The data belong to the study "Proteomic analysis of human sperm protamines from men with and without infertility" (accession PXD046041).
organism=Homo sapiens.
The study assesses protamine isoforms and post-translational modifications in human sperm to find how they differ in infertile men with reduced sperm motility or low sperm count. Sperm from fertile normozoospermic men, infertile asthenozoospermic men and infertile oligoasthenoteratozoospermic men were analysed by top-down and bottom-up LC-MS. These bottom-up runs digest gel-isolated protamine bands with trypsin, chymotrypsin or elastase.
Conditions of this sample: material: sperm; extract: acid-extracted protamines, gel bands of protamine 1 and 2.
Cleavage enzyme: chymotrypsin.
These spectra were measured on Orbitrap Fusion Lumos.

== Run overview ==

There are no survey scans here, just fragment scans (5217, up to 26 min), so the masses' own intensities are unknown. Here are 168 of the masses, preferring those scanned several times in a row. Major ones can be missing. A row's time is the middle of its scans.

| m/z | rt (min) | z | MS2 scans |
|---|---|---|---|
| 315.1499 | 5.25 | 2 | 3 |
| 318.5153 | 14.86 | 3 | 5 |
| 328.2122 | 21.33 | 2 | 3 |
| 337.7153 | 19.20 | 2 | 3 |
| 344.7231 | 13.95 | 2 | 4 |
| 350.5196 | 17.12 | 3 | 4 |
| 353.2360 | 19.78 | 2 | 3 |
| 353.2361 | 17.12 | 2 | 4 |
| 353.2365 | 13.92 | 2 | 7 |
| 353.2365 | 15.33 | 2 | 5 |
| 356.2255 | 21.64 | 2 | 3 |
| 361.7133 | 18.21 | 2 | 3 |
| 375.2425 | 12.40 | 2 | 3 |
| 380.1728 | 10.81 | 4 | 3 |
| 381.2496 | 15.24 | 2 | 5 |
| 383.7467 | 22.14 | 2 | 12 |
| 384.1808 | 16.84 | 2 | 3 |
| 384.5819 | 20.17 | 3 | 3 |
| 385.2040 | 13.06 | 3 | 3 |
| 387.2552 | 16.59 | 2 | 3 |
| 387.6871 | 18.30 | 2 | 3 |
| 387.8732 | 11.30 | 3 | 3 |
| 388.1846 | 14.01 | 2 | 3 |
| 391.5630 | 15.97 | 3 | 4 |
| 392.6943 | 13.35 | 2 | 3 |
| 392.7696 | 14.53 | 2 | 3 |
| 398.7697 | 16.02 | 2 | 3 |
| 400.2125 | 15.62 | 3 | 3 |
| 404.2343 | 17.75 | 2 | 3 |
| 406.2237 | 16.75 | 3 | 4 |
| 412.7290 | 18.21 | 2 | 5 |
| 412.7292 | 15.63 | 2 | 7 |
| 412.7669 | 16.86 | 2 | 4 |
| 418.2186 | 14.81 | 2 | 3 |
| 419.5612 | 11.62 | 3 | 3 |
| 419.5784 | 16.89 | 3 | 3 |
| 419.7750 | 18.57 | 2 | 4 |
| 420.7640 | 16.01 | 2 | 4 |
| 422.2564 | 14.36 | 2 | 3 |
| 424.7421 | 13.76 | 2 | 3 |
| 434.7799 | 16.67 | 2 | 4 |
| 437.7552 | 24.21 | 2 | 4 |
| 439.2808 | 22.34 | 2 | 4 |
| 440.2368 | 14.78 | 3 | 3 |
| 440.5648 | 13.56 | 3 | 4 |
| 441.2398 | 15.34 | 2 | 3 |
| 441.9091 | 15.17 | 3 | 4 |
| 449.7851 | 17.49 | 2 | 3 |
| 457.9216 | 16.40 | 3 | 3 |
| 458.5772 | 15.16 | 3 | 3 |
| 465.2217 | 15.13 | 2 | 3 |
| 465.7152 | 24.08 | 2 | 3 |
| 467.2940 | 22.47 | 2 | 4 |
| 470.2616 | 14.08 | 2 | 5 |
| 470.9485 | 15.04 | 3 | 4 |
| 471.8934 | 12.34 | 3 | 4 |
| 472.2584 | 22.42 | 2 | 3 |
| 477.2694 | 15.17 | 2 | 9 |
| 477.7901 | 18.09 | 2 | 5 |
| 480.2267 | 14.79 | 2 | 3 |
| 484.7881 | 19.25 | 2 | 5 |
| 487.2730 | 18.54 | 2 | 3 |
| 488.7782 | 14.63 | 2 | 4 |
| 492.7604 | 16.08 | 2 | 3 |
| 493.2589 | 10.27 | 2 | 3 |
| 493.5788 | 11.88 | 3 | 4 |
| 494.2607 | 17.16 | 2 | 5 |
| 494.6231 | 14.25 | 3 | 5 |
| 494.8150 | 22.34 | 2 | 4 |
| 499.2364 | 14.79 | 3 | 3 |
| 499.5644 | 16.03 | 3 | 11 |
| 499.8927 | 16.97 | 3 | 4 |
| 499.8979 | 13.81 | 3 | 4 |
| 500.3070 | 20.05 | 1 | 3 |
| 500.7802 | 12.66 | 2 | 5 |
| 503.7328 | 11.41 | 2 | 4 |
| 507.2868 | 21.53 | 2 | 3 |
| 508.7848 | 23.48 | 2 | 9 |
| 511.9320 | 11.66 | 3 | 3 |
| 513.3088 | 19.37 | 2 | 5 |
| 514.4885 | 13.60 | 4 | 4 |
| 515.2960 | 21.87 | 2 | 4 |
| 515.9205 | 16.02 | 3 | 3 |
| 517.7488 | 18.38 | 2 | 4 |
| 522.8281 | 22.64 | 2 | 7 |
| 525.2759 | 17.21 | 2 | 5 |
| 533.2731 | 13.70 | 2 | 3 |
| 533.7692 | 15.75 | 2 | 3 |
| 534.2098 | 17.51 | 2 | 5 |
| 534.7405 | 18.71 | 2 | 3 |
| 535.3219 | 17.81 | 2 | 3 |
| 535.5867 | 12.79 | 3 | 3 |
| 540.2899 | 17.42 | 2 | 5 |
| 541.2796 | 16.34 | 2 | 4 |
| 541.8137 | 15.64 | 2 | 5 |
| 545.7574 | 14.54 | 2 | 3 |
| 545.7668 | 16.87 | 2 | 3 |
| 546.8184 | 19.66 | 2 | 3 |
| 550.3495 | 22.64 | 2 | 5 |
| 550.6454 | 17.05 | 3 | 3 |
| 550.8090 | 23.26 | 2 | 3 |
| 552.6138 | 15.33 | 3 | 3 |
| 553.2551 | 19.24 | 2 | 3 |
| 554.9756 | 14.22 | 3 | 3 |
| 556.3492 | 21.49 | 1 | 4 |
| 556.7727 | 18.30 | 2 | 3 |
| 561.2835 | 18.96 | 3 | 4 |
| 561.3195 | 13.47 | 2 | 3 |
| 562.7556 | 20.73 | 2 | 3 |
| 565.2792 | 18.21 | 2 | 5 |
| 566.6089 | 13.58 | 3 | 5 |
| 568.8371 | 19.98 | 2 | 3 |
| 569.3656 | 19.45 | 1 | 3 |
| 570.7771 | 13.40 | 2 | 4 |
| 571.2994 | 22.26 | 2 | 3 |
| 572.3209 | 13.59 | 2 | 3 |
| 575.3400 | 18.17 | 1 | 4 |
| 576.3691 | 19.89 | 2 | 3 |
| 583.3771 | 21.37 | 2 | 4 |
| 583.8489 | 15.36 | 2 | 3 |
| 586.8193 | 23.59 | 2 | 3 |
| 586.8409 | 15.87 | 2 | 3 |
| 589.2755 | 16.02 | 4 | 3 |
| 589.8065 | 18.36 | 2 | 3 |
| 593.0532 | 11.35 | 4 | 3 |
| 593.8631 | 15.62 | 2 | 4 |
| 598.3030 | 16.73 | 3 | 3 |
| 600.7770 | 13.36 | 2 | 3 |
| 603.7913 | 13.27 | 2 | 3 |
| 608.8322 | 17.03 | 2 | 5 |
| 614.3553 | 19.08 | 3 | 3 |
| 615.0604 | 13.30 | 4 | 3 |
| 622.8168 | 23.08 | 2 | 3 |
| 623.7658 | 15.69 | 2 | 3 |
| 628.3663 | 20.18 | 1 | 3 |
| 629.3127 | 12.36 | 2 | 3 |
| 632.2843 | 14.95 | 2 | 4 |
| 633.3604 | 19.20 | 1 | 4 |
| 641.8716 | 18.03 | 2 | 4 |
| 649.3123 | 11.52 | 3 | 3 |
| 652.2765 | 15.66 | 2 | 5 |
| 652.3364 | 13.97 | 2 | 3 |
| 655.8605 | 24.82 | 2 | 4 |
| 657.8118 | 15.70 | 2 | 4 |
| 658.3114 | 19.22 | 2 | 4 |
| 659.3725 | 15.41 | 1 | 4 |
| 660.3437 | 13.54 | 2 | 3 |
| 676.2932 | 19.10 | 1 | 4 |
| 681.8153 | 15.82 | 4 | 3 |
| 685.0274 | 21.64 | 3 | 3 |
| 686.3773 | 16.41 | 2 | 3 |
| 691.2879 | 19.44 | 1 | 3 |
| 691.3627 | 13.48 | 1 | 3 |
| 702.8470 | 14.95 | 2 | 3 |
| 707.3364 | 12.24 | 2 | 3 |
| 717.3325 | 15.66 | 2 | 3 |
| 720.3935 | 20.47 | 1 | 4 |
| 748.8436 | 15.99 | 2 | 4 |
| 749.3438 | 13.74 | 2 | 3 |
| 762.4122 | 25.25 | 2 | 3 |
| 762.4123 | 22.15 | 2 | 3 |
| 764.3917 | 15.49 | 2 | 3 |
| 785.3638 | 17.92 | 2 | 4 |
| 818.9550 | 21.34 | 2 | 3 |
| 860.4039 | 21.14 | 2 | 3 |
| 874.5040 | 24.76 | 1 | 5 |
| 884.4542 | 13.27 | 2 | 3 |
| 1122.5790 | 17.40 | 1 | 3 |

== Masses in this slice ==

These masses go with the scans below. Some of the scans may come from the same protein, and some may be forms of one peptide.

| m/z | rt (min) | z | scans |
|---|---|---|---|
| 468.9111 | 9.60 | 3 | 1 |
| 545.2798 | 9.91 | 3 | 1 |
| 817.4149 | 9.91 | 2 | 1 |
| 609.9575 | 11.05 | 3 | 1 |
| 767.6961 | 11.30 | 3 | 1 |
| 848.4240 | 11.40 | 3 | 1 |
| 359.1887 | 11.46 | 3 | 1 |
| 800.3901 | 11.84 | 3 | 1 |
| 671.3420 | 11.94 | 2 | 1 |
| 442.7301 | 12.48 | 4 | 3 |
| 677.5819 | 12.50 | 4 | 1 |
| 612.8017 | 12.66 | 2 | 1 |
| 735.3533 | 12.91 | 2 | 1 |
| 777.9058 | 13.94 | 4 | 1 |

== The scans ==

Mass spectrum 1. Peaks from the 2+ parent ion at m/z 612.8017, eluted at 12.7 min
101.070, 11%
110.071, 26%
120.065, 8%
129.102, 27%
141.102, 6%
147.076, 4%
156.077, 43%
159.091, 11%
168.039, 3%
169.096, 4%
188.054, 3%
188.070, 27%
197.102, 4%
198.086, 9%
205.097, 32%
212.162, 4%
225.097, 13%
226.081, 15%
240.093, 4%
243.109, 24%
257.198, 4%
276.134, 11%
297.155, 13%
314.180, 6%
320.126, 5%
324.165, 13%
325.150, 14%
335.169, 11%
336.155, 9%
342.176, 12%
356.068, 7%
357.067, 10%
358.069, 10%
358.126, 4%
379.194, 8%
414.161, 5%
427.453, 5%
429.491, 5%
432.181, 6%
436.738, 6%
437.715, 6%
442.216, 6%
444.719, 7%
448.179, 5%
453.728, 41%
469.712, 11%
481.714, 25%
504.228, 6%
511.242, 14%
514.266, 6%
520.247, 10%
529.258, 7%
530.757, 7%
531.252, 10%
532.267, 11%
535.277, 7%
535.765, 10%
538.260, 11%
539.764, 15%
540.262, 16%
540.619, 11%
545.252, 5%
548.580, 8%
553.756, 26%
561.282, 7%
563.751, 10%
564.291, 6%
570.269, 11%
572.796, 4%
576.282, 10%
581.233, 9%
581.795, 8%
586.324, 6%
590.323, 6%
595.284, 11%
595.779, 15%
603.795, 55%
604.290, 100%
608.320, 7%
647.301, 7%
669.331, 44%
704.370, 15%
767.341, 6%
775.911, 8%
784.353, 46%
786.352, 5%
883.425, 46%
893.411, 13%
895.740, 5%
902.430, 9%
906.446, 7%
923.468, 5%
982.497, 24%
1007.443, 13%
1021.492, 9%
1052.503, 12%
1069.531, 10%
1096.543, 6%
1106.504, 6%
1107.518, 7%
Candidate: QNVVDVREEH
Confidence: high
Other contenders: none close
Source protein: Semenogelin-2 (SEMG2, Q02383)
Peak identities: a1 101.070; Imm-H 110.071; y1 156.077; b2-H2O 225.097; b2-NH3 226.081; b2 243.109; a3 314.180; b3-H2O 324.165; b3-NH3 325.150; y5++ 335.169; b3 342.176; y3 414.161; y7++ 442.216; b5-H2O 538.260; y9-H2O++ 539.764; y9-NH3++ 540.262; y4 570.269; prec-H2O++ 603.795; prec-NH3++ 604.290; y5 669.331; y6-NH3 767.341; y6 784.353; y7 883.425; b8-NH3 923.468; y8 982.497; b9-NH3 1052.503; b9 1069.531; y9 1096.543

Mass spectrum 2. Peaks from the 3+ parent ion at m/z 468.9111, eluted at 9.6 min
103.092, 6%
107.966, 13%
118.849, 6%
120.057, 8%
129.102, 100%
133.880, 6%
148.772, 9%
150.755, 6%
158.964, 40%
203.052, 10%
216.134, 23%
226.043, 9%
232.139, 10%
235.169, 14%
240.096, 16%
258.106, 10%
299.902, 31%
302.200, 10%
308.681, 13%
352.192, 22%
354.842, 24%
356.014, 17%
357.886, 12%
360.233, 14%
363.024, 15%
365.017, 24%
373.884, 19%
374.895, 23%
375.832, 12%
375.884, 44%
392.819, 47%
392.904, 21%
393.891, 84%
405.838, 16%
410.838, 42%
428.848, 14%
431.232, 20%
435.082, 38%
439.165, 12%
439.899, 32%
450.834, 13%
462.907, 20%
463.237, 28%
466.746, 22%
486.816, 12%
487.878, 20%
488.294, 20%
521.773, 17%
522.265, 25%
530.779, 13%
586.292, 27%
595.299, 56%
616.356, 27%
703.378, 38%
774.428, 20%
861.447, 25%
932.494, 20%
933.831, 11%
Candidate: SKEQASASGAQKGR
Confidence: high
Other contenders: none close
Source protein: Semenogelin-2 (SEMG2, Q02383)
Peak identities: b2 216.134; y2 232.139; y6++ 308.681; y7++ 352.192; y3 360.233; y9++ 431.232; y13+++ 439.899; prec-H2O+++ 462.907; prec-NH3+++ 463.237; y10++ 466.746; y4 488.294; y11-H2O++ 521.773; y11-NH3++ 522.265; y11++ 530.779; y12-H2O++ 586.292; y12++ 595.299; y6 616.356; y7 703.378; y8 774.428; y9 861.447; y10 932.494

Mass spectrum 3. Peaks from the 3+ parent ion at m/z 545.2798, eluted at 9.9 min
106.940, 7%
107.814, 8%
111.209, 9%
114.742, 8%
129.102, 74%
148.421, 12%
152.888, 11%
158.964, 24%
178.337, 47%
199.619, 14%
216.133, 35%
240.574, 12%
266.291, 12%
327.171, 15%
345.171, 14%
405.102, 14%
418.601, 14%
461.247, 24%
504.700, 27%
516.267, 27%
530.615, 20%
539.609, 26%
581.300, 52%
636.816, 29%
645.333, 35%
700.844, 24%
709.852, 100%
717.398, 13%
Against scan 2, this peptide measures about 229.11 Da heavier. Recurring here: scan 2's b2. Moved by the same mass, divided by the ion's charge: scan 2's y2 to 461.247 (y4 here), y4 to 717.398 (y6 here), y10++ to 581.300 (y12++ here), y11++ to 645.333 (y13++ here), y12++ to 709.852 (y14++ here).
Candidate: SKEQASASGAQKGRTQ
Confidence: fairly high
Other contenders: none close
Source protein: Semenogelin-2 (SEMG2, Q02383)
Peak identities: b2 216.133; b3-H2O 327.171; b3 345.171; y4 461.247; y15+++ 516.267; prec-NH3+++ 539.609; y12++ 581.300; y13-NH3++ 636.816; y13++ 645.333; y14-H2O++ 700.844; y14++ 709.852; y6 717.398

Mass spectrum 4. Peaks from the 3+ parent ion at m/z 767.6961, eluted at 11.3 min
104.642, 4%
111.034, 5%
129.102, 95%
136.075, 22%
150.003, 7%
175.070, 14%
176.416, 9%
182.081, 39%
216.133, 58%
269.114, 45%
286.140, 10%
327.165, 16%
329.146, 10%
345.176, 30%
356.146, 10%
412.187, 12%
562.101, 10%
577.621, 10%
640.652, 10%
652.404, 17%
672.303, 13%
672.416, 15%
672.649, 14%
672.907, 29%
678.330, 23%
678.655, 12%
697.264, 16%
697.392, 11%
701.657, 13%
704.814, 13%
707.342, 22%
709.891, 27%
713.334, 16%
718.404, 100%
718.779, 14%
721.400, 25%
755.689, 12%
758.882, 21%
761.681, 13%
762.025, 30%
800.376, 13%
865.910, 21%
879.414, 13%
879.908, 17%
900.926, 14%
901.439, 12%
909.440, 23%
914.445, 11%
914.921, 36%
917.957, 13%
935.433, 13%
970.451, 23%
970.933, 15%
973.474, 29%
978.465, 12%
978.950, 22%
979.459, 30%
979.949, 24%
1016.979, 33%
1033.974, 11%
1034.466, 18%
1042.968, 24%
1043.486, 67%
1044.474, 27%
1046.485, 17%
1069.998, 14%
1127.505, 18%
Against scan 3, this peptide measures about 667.25 Da heavier. Shared peaks include that scan's b2 and b3. Moved by the same mass, divided by the ion's charge: that scan's y12++ to 914.921 (y19++ here), y13++ to 978.950 (y20++ here), y14++ to 1043.486 (y21++ here).
Candidate: SKEQASASGAQ(deam)KGRTQGGSQSSY
Confidence: fairly high
Other contenders: none close
Source protein: Semenogelin-2 (SEMG2, Q02383)
Peak identities: Imm-Y 136.075; internal SS 175.070; y1 182.081; b2 216.133; y2 269.114; b3-H2O 327.165; internal EQA 329.146; b3 345.176; y3 356.146; prec-H2O+++ 761.681; prec-NH3+++ 762.025; y16++ 800.376; b18++ 865.910; y18++ 879.414; y18++ 13C 879.908; b19-NH3++ 900.926; b19++ 909.440; y19++ 914.921; y20-NH3++ 970.451; b20++ 973.474; y20++ 978.950; y20++ 13C 979.459; b21++ 1016.979; y21-H2O++ 1034.466; y21++ 1043.486; b11 1046.485; y11 1127.505

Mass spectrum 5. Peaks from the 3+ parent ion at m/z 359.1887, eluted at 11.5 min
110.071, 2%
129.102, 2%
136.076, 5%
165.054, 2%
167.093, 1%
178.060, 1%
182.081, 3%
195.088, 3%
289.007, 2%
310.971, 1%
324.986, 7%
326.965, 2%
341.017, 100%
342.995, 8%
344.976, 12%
Candidate: GHKENKISY
Confidence: medium
Other contenders: none close
Source protein: Semenogelin-2 (SEMG2, Q02383), if the peptide is right
Peak identities: Imm-H 110.071; Imm-Y 136.076; a2 167.093; y1 182.081; b2 195.088

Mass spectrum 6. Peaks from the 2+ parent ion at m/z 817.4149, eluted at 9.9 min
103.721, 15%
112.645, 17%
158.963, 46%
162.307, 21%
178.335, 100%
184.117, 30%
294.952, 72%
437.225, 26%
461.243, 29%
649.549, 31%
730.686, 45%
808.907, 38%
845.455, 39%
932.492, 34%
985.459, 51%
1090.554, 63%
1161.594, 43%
Relative to scan 2, this peptide measures about 229.10 Da heavier. Shifted by that mass: scan 2's y2 to 461.243 (y4 here), y6 to 845.455 (y8 here), y7 to 932.492 (y9 here), y9 to 1090.554 (y11 here), y10 to 1161.594 (y12 here).
Candidate: SKEQASASGAQKGRTQ
Confidence: fairly high
Other contenders: none close
Source protein: Semenogelin-2 (SEMG2, Q02383)
Peak identities: y4 461.243; prec-NH3++ 808.907; y8 845.455; y9 932.492; y11 1090.554; y12 1161.594

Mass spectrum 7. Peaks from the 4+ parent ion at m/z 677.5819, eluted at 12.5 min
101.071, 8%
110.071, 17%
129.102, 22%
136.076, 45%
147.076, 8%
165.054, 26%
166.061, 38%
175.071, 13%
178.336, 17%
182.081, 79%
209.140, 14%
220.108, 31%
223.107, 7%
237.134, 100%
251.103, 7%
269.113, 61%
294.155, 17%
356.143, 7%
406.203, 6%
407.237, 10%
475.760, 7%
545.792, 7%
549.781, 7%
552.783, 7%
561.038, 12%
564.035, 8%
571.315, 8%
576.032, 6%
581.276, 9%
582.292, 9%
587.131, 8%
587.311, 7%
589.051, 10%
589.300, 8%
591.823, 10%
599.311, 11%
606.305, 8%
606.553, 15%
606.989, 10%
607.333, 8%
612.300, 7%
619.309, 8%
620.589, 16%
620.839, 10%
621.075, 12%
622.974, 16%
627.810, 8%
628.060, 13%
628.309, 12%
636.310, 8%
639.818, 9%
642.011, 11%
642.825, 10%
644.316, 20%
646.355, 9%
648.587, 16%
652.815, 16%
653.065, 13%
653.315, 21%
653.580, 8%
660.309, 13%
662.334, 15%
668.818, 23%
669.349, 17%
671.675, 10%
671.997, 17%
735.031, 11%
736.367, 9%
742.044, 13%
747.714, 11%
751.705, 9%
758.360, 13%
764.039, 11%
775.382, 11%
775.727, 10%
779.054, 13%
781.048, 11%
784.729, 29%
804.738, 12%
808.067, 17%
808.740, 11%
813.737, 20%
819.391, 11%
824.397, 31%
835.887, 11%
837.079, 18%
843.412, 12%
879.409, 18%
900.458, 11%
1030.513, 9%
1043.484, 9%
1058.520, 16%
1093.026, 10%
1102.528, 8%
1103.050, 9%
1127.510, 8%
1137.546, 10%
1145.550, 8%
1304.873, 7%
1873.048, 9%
Compared with scan 4, the neutral mass is about 406.23 Da heavier. Shared peaks include that scan's y1, y2, y3, y11, y18++ and y21++.
Candidate: VHGLSKEQASASGAQ(deam)KGRTQGGSQSSY
Confidence: fairly high
Other contenders: none close
Source protein: Semenogelin-2 (SEMG2, Q02383)
Peak identities: Imm-Q 101.071; Imm-H 110.071; Imm-Y 136.076; y1 182.081; a2 209.140; b2 237.134; y2-H2O 251.103; y2 269.113; b3 294.155; y3 356.143; b4 407.237; b9++ 475.760; b11-H2O++ 545.792; b12-H2O++ 589.300; y12-H2O++ 619.309; y12++ 628.309; y26++++ 652.815; y26++++ 13C 653.065; y26++++ 13C2 653.315; b14++ 662.334; b23+++ 742.044; b24+++ 784.729; b25+++ 813.737; y25+++ 824.397; y17++ 835.887; y18++ 879.409; y21++ 1043.484; y11 1127.510

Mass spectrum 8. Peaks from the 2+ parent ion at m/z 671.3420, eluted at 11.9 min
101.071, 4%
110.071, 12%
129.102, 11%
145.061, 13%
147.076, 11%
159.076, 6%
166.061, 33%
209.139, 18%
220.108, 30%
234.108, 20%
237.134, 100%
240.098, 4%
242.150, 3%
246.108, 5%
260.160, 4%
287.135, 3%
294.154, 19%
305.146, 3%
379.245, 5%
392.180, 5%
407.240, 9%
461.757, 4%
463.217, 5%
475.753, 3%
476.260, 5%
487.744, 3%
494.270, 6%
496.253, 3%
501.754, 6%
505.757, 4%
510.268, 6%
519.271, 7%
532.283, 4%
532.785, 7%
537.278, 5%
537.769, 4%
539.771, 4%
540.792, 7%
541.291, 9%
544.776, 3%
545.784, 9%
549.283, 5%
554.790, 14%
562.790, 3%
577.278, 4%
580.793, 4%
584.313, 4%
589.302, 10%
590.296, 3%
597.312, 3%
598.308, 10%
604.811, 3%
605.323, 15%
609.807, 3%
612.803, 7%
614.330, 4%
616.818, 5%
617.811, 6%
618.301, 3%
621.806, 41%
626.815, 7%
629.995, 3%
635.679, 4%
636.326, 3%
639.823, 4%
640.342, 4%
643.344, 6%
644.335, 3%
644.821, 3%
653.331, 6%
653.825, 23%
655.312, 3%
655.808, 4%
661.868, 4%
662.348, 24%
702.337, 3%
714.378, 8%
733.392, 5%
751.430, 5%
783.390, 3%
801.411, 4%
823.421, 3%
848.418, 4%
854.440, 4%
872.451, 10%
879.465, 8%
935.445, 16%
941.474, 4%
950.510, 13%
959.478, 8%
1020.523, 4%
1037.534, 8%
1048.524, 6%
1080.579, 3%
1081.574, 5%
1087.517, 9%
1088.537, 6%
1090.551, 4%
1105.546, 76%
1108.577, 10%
Relative to scan 7, the neutral mass is about 1365.63 Da lighter. Shared peaks include that scan's b2, b3, b4 and b9++.
Candidate: VHGLSKEQASASGA
Confidence: high
Other contenders: none close
Source protein: Semenogelin-2 (SEMG2, Q02383)
Peak identities: Imm-Q 101.071; Imm-H 110.071; internal SG 145.061; y2 147.076; internal AS 159.076; a2 209.139; y3 234.108; b2 237.134; internal SAS 246.108; y4-H2O 287.135; b3 294.154; y4 305.146; a4 379.245; y5 392.180; b4 407.240; y6 463.217; b9++ 475.753; b5-H2O 476.260; b5 494.270; b10-H2O++ 510.268; b10++ 519.271; b11-H2O++ 545.784; b11++ 554.790; b12-H2O++ 589.302; b12++ 598.308; y13-H2O++ 612.803; b13-H2O++ 617.811; b13-NH3++ 618.301; y13++ 621.806; b13++ 626.815; b7-H2O 733.392; y9 848.418; b8 879.465; y10 935.445; b9 950.510; b10-NH3 1020.523; b10 1037.534; y11 1048.524; a11 1080.579; y12-NH3 1088.537; b11-H2O 1090.551; y12 1105.546; b11 1108.577

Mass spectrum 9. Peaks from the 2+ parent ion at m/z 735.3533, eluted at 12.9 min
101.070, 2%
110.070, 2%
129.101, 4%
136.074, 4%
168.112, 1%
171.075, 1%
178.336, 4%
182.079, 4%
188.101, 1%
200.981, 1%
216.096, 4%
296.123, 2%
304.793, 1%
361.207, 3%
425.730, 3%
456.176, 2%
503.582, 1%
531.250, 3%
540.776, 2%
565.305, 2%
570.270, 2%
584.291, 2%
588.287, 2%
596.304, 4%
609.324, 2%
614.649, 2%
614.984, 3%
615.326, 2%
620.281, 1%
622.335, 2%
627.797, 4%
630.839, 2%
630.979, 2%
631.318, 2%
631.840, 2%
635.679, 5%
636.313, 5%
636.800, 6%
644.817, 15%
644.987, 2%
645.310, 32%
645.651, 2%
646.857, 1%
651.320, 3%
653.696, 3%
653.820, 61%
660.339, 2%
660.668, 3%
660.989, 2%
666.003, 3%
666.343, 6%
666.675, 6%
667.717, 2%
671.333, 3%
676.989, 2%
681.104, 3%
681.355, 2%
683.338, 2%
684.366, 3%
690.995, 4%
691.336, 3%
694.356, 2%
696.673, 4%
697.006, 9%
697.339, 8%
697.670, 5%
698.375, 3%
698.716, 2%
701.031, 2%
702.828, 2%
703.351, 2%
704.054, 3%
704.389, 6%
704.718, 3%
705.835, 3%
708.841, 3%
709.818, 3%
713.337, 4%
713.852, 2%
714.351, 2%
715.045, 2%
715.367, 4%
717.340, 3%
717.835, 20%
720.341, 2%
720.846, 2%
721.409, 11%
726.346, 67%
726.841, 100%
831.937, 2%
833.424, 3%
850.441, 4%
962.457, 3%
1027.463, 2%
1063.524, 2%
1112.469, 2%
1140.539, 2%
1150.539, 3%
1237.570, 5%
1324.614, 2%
Candidate: QSSSTEERRLNY
Confidence: high
Other contenders: none close
Source protein: Semenogelin-2 (SEMG2, Q02383)
Peak identities: a1 101.070; Imm-Y 136.074; y1 182.079; a2 188.101; b2 216.096; y2 296.123; y6++ 425.730; b9++ 531.250; y8++ 540.776; y4 565.305; y9++ 584.291; y10++ 627.797; b11-NH3++ 636.313; b11++ 644.817; y11++ 671.333; y5-NH3 704.389; y5 721.409; prec-H2O++ 726.346; prec-NH3++ 726.841; y6-NH3 833.424; y6 850.441; y7-NH3 962.457; y8-NH3 1063.524; y9-NH3 1150.539; y10-NH3 1237.570; y11-NH3 1324.614

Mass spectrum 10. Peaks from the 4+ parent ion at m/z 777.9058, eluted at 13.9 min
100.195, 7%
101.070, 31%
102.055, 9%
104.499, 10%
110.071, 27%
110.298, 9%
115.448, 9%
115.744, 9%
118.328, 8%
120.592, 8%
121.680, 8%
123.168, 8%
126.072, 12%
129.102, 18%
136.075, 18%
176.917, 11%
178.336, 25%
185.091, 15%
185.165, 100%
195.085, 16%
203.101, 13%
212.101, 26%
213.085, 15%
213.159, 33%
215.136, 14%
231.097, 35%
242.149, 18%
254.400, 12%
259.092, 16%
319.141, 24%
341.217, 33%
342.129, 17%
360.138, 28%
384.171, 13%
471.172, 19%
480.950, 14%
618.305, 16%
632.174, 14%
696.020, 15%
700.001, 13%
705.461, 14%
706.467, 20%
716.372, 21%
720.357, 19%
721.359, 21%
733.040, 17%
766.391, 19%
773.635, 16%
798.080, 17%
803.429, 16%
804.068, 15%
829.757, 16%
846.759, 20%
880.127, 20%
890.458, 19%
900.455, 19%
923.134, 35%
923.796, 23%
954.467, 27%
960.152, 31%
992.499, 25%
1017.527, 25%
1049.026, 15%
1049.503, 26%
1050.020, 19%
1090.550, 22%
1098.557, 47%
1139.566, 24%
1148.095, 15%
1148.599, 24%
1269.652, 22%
Candidate: VLQTEELVVNKQQRETKNSHQNKGHY isolated at M+1
Confidence: fairly high
Other contenders: none close
Source protein: Semenogelin-2 (SEMG2, Q02383)
Peak identities: Imm-Q 101.070; Imm-E 102.055; Imm-H 110.071; Imm-Y 136.075; a2 185.165; b2 213.159; y2 319.141; b3 341.217; y5 618.305; y20+++ 803.429; y23+++ 923.134; y17++ 1049.026; y18++ 1098.557; y19-NH3++ 1139.566; y19++ 1148.095; y19++ 13C 1148.599

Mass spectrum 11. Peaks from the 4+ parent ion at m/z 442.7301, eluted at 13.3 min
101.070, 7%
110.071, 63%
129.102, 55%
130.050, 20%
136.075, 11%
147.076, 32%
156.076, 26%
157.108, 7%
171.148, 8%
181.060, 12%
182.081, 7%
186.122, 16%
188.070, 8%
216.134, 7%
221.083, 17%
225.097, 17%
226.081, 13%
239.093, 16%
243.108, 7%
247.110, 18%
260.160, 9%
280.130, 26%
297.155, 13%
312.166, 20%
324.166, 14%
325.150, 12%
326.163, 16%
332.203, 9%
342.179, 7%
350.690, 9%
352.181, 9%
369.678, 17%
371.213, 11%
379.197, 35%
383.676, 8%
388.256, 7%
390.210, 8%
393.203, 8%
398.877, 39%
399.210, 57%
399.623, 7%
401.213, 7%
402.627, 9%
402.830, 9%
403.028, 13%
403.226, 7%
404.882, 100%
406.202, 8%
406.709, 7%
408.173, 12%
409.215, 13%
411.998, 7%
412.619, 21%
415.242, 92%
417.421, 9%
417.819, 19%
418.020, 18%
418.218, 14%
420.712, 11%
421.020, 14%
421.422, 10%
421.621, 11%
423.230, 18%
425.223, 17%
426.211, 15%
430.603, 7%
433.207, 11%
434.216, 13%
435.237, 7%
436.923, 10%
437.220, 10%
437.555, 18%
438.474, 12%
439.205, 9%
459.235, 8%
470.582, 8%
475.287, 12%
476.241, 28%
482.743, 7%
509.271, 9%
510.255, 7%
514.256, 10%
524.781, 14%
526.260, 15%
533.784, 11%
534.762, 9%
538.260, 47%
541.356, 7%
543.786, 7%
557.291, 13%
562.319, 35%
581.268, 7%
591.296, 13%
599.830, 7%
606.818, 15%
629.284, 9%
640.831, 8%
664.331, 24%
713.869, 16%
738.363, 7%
Against scan 1, this peptide measures about 543.30 Da heavier. Recurring here: that scan's b2 and b3. Shifted by that mass, divided by the ion's charge: that scan's y5++ to 606.818 (y10++ here), y7++ to 713.869 (y12++ here).
Candidate: QNVVDVREEHSSKLQ
Confidence: high
Other contenders: none close
Source protein: Semenogelin-2 (SEMG2, Q02383)
Peak identities: a1 101.070; Imm-H 110.071; y1-NH3 130.050; y1 147.076; b2-H2O 225.097; b2-NH3 226.081; b2 243.108; y2 260.160; b3-H2O 324.166; b3-NH3 325.150; b3 342.179; y3 388.256; y10+++ 404.882; y7-NH3++ 406.202; b4-H2O 423.230; prec-NH3++++ 438.474; y4 475.287; y12+++ 476.241; y13+++ 509.271; b9-H2O++ 526.260; b5-H2O 538.260; y9++ 557.291; y5 562.319; y10++ 606.818; y11++ 664.331; y12++ 713.869

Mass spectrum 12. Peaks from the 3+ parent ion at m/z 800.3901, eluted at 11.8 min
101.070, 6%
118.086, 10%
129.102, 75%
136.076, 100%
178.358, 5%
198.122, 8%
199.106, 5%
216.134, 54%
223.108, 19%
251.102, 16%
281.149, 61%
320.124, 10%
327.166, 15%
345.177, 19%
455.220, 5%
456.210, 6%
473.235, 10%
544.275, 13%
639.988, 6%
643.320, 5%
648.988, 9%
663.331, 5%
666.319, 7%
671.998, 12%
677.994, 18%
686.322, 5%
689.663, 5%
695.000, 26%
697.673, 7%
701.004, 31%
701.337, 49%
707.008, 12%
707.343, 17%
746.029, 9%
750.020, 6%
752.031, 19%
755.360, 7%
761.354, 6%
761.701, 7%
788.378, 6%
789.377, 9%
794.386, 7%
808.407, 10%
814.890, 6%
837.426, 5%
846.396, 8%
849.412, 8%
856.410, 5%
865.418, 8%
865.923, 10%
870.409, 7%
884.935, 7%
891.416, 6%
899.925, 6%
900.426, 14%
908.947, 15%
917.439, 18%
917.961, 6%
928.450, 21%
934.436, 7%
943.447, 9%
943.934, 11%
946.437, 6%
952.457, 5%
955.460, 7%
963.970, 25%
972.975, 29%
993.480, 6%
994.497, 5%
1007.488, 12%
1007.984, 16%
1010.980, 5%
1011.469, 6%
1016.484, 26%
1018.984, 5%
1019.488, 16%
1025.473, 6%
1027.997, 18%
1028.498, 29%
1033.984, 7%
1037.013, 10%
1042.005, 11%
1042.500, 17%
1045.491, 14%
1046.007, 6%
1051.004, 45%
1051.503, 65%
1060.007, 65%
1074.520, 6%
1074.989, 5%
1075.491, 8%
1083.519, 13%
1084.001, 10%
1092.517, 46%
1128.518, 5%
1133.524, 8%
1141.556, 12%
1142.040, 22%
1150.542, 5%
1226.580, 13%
Relative to scan 3, the neutral mass is about 765.33 Da heavier. Recurring here: scan 3's b2 and b3. Moved by the same mass, divided by the ion's charge: scan 3's y4 to 1226.580 (y12 here), y12++ to 963.970 (y20++ here), y13++ to 1027.997 (y21++ here), y14++ to 1092.517 (y22++ here).
Candidate: SKEQASASGAQKGRTQGGSQSSYV
Confidence: high
Other contenders: none close
Source protein: Semenogelin-2 (SEMG2, Q02383)
Peak identities: Imm-Q 101.070; y1 118.086; Imm-Y 136.076; b2-H2O 198.122; b2-NH3 199.106; b2 216.134; internal SY-CO 223.108; internal SY 251.102; y2 281.149; b3-H2O 327.166; b3 345.177; y4 455.220; b4-NH3 456.210; b4 473.235; b5 544.275; b8 789.377; prec-H2O+++ 794.386; b16++ 808.407; b9 846.396; y17++ 849.412; b18++ 865.418; b18++ 13C 865.923; y18++ 884.935; b19-NH3++ 900.426; b19++ 908.947; b10 917.439; y19++ 928.450; y20-NH3++ 955.460; y20++ 963.970; b20++ 972.975; b21-H2O++ 1007.488; b21-NH3++ 1007.984; b21++ 1016.484; y21-H2O++ 1018.984; y21-NH3++ 1019.488; y21++ 1027.997; y21++ 13C 1028.498; b11 1045.491; b22-H2O++ 1051.004; b22-NH3++ 1051.503; b22++ 1060.007; y22-H2O++ 1083.519; y22-NH3++ 1084.001; y22++ 1092.517; b23++ 1141.556; y12 1226.580

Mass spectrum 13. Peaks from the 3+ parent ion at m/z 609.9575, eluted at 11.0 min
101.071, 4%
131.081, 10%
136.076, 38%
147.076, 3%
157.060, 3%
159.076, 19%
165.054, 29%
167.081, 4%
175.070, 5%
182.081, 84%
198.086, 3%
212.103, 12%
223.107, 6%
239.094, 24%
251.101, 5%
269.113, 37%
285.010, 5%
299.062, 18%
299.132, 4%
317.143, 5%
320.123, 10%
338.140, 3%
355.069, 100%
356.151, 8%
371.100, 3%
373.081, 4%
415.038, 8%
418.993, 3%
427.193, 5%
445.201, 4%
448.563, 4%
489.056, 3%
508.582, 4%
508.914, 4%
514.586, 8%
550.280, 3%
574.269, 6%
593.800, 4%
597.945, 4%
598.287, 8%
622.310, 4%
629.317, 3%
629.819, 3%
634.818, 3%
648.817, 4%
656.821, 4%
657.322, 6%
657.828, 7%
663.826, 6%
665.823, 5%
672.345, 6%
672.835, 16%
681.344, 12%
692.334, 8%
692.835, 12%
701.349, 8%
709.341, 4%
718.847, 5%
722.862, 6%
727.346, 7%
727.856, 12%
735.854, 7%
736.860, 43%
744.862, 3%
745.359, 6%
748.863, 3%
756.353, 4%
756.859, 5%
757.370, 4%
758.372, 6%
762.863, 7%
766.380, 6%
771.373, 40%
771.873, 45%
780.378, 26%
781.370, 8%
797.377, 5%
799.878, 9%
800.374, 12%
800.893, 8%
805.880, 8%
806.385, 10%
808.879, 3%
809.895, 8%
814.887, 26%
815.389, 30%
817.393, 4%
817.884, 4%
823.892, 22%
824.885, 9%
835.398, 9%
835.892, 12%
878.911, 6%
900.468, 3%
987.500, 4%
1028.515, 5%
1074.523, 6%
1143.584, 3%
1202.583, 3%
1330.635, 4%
Against scan 4, this peptide measures about 473.22 Da lighter. Shared peaks include that scan's y1 and y2. Moved by the same mass, divided by the ion's charge: that scan's b18++ to 629.317 (b14++ here), b19++ to 672.835 (b15++ here), b20++ to 736.860 (b16++ here), b21++ to 780.378 (b17++ here).
Candidate: ASASGAQKGRTQGGSQSSY
Confidence: high
Other contenders: none close
Source protein: Semenogelin-2 (SEMG2, Q02383)
Peak identities: Imm-Q 101.071; a2 131.081; Imm-Y 136.076; internal SS-CO 147.076; internal SS-H2O 157.060; b2 159.076; internal SS 175.070; y1 182.081; b3-H2O 212.103; y2-H2O 251.101; y2 269.113; b4-H2O 299.132; b4 317.143; b6-H2O 427.193; b6 445.201; b14++ 629.317; b14++ 13C 629.819; b15-H2O++ 663.826; b15++ 672.835; y13++ 692.334; y13++ 13C 692.835; b8 701.349; y14-H2O++ 718.847; y14++ 727.856; b16++ 736.860; y15++ 756.353; y15++ 13C 756.859; b9 758.372; b17-H2O++ 771.373; b17-NH3++ 771.873; b17++ 780.378; y16++ 799.878; y16++ 13C 800.374; b18-H2O++ 814.887; b18-NH3++ 815.389; b18++ 823.892; y17++ 835.398; y17++ 13C 835.892; y18++ 878.911; b12 1143.584

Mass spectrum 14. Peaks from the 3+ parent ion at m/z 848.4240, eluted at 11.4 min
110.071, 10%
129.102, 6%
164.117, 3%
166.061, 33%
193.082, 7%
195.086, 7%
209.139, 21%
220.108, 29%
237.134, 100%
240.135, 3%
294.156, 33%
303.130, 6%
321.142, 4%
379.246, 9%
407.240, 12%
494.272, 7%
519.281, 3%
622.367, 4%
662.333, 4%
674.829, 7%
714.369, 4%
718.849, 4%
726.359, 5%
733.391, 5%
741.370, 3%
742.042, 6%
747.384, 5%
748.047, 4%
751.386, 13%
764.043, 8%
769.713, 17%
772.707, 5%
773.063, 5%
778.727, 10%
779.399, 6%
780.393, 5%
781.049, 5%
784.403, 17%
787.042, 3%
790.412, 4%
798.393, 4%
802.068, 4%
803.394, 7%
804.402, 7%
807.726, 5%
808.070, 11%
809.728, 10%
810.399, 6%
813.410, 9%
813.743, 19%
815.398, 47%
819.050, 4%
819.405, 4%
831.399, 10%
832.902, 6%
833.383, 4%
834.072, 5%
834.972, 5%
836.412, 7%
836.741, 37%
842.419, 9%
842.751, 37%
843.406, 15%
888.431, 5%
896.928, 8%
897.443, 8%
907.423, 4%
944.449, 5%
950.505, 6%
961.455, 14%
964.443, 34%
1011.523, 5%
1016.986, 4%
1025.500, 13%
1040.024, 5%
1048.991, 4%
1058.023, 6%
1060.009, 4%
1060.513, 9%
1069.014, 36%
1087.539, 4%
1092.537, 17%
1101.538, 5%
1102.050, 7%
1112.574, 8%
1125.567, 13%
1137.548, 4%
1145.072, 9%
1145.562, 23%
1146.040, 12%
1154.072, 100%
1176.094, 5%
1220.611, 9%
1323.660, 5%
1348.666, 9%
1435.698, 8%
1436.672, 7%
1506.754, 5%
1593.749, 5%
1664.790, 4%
Against scan 8, the neutral mass is about 1201.58 Da heavier. Shared peaks include that scan's b2, b3, b4, b5, b9 and b10++. Shifted by that mass: that scan's y2 to 1348.666 (y14 here), y3 to 1435.698 (y15 here), y5 to 1593.749 (y17 here), y6 to 1664.790 (y18 here).
Candidate: VHGLSKEQASASGAQKGRTQGGSQSS
Confidence: high
Other contenders: none close
Source protein: Semenogelin-2 (SEMG2, Q02383)
Peak identities: Imm-H 110.071; y2 193.082; internal HG 195.086; a2 209.139; b2 237.134; b3 294.156; y3-H2O 303.130; y3 321.142; a4 379.246; b4 407.240; b5 494.272; b10++ 519.281; b6 622.367; b14++ 662.333; y14++ 674.829; b15++ 726.359; b7-H2O 733.391; y24+++ 769.713; b16++ 790.412; b17-NH3++ 810.399; y25+++ 815.398; y18++ 832.902; prec-H2O+++ 842.419; prec-NH3+++ 842.751; y19++ 896.928; y9 907.423; b9 950.505; y20++ 961.455; y10 964.443; b20++ 1011.523; y21-NH3++ 1016.986; y21++ 1025.500; b21++ 1040.024; y22-H2O++ 1060.009; y22-NH3++ 1060.513; y22++ 1069.014; y11 1092.537; y23++ 1125.567; y24-H2O++ 1145.072; y24-NH3++ 1145.562; y24++ 1154.072; b24++ 1176.094; y12 1220.611; b14 1323.660; y14 1348.666; y15 1435.698; y17 1593.749; y18 1664.790

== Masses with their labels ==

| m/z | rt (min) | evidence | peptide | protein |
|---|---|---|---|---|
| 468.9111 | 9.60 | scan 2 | SKEQASASGAQKGR | SEMG2 |
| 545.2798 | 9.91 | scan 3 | SKEQASASGAQKGRTQ | SEMG2 |
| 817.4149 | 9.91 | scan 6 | SKEQASASGAQKGRTQ | SEMG2 |
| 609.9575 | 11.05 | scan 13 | ASASGAQKGRTQGGSQSSY | SEMG2 |
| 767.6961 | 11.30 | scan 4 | SKEQASASGAQ(deam)KGRTQGGSQSSY | SEMG2 |
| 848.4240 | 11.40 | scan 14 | VHGLSKEQASASGAQKGRTQGGSQSS | SEMG2 |
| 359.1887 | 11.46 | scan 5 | GHKENKISY (uncertain) | SEMG2, if the peptide is right |
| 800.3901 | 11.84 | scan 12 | SKEQASASGAQKGRTQGGSQSSYV | SEMG2 |
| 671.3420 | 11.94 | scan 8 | VHGLSKEQASASGA | SEMG2 |
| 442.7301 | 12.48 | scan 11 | QNVVDVREEHSSKLQ | SEMG2 |
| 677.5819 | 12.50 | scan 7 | VHGLSKEQASASGAQ(deam)KGRTQGGSQSSY | SEMG2 |
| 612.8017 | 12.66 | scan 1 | QNVVDVREEH | SEMG2 |
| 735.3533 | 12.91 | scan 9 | QSSSTEERRLNY | SEMG2 |
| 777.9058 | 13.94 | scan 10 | VLQTEELVVNKQQRETKNSHQNKGHY isolated at M+1 | SEMG2 |

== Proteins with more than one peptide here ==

- Scans 1, 2, 3, 4, 6, 7, 8, 9, 10, 11, 12, 13 and 14: 12 peptides of Semenogelin-2 (SEMG2, Q02383). These scans cover residues 168-235 and 469-480 of its 582 residues. Scan 5 may belong here too.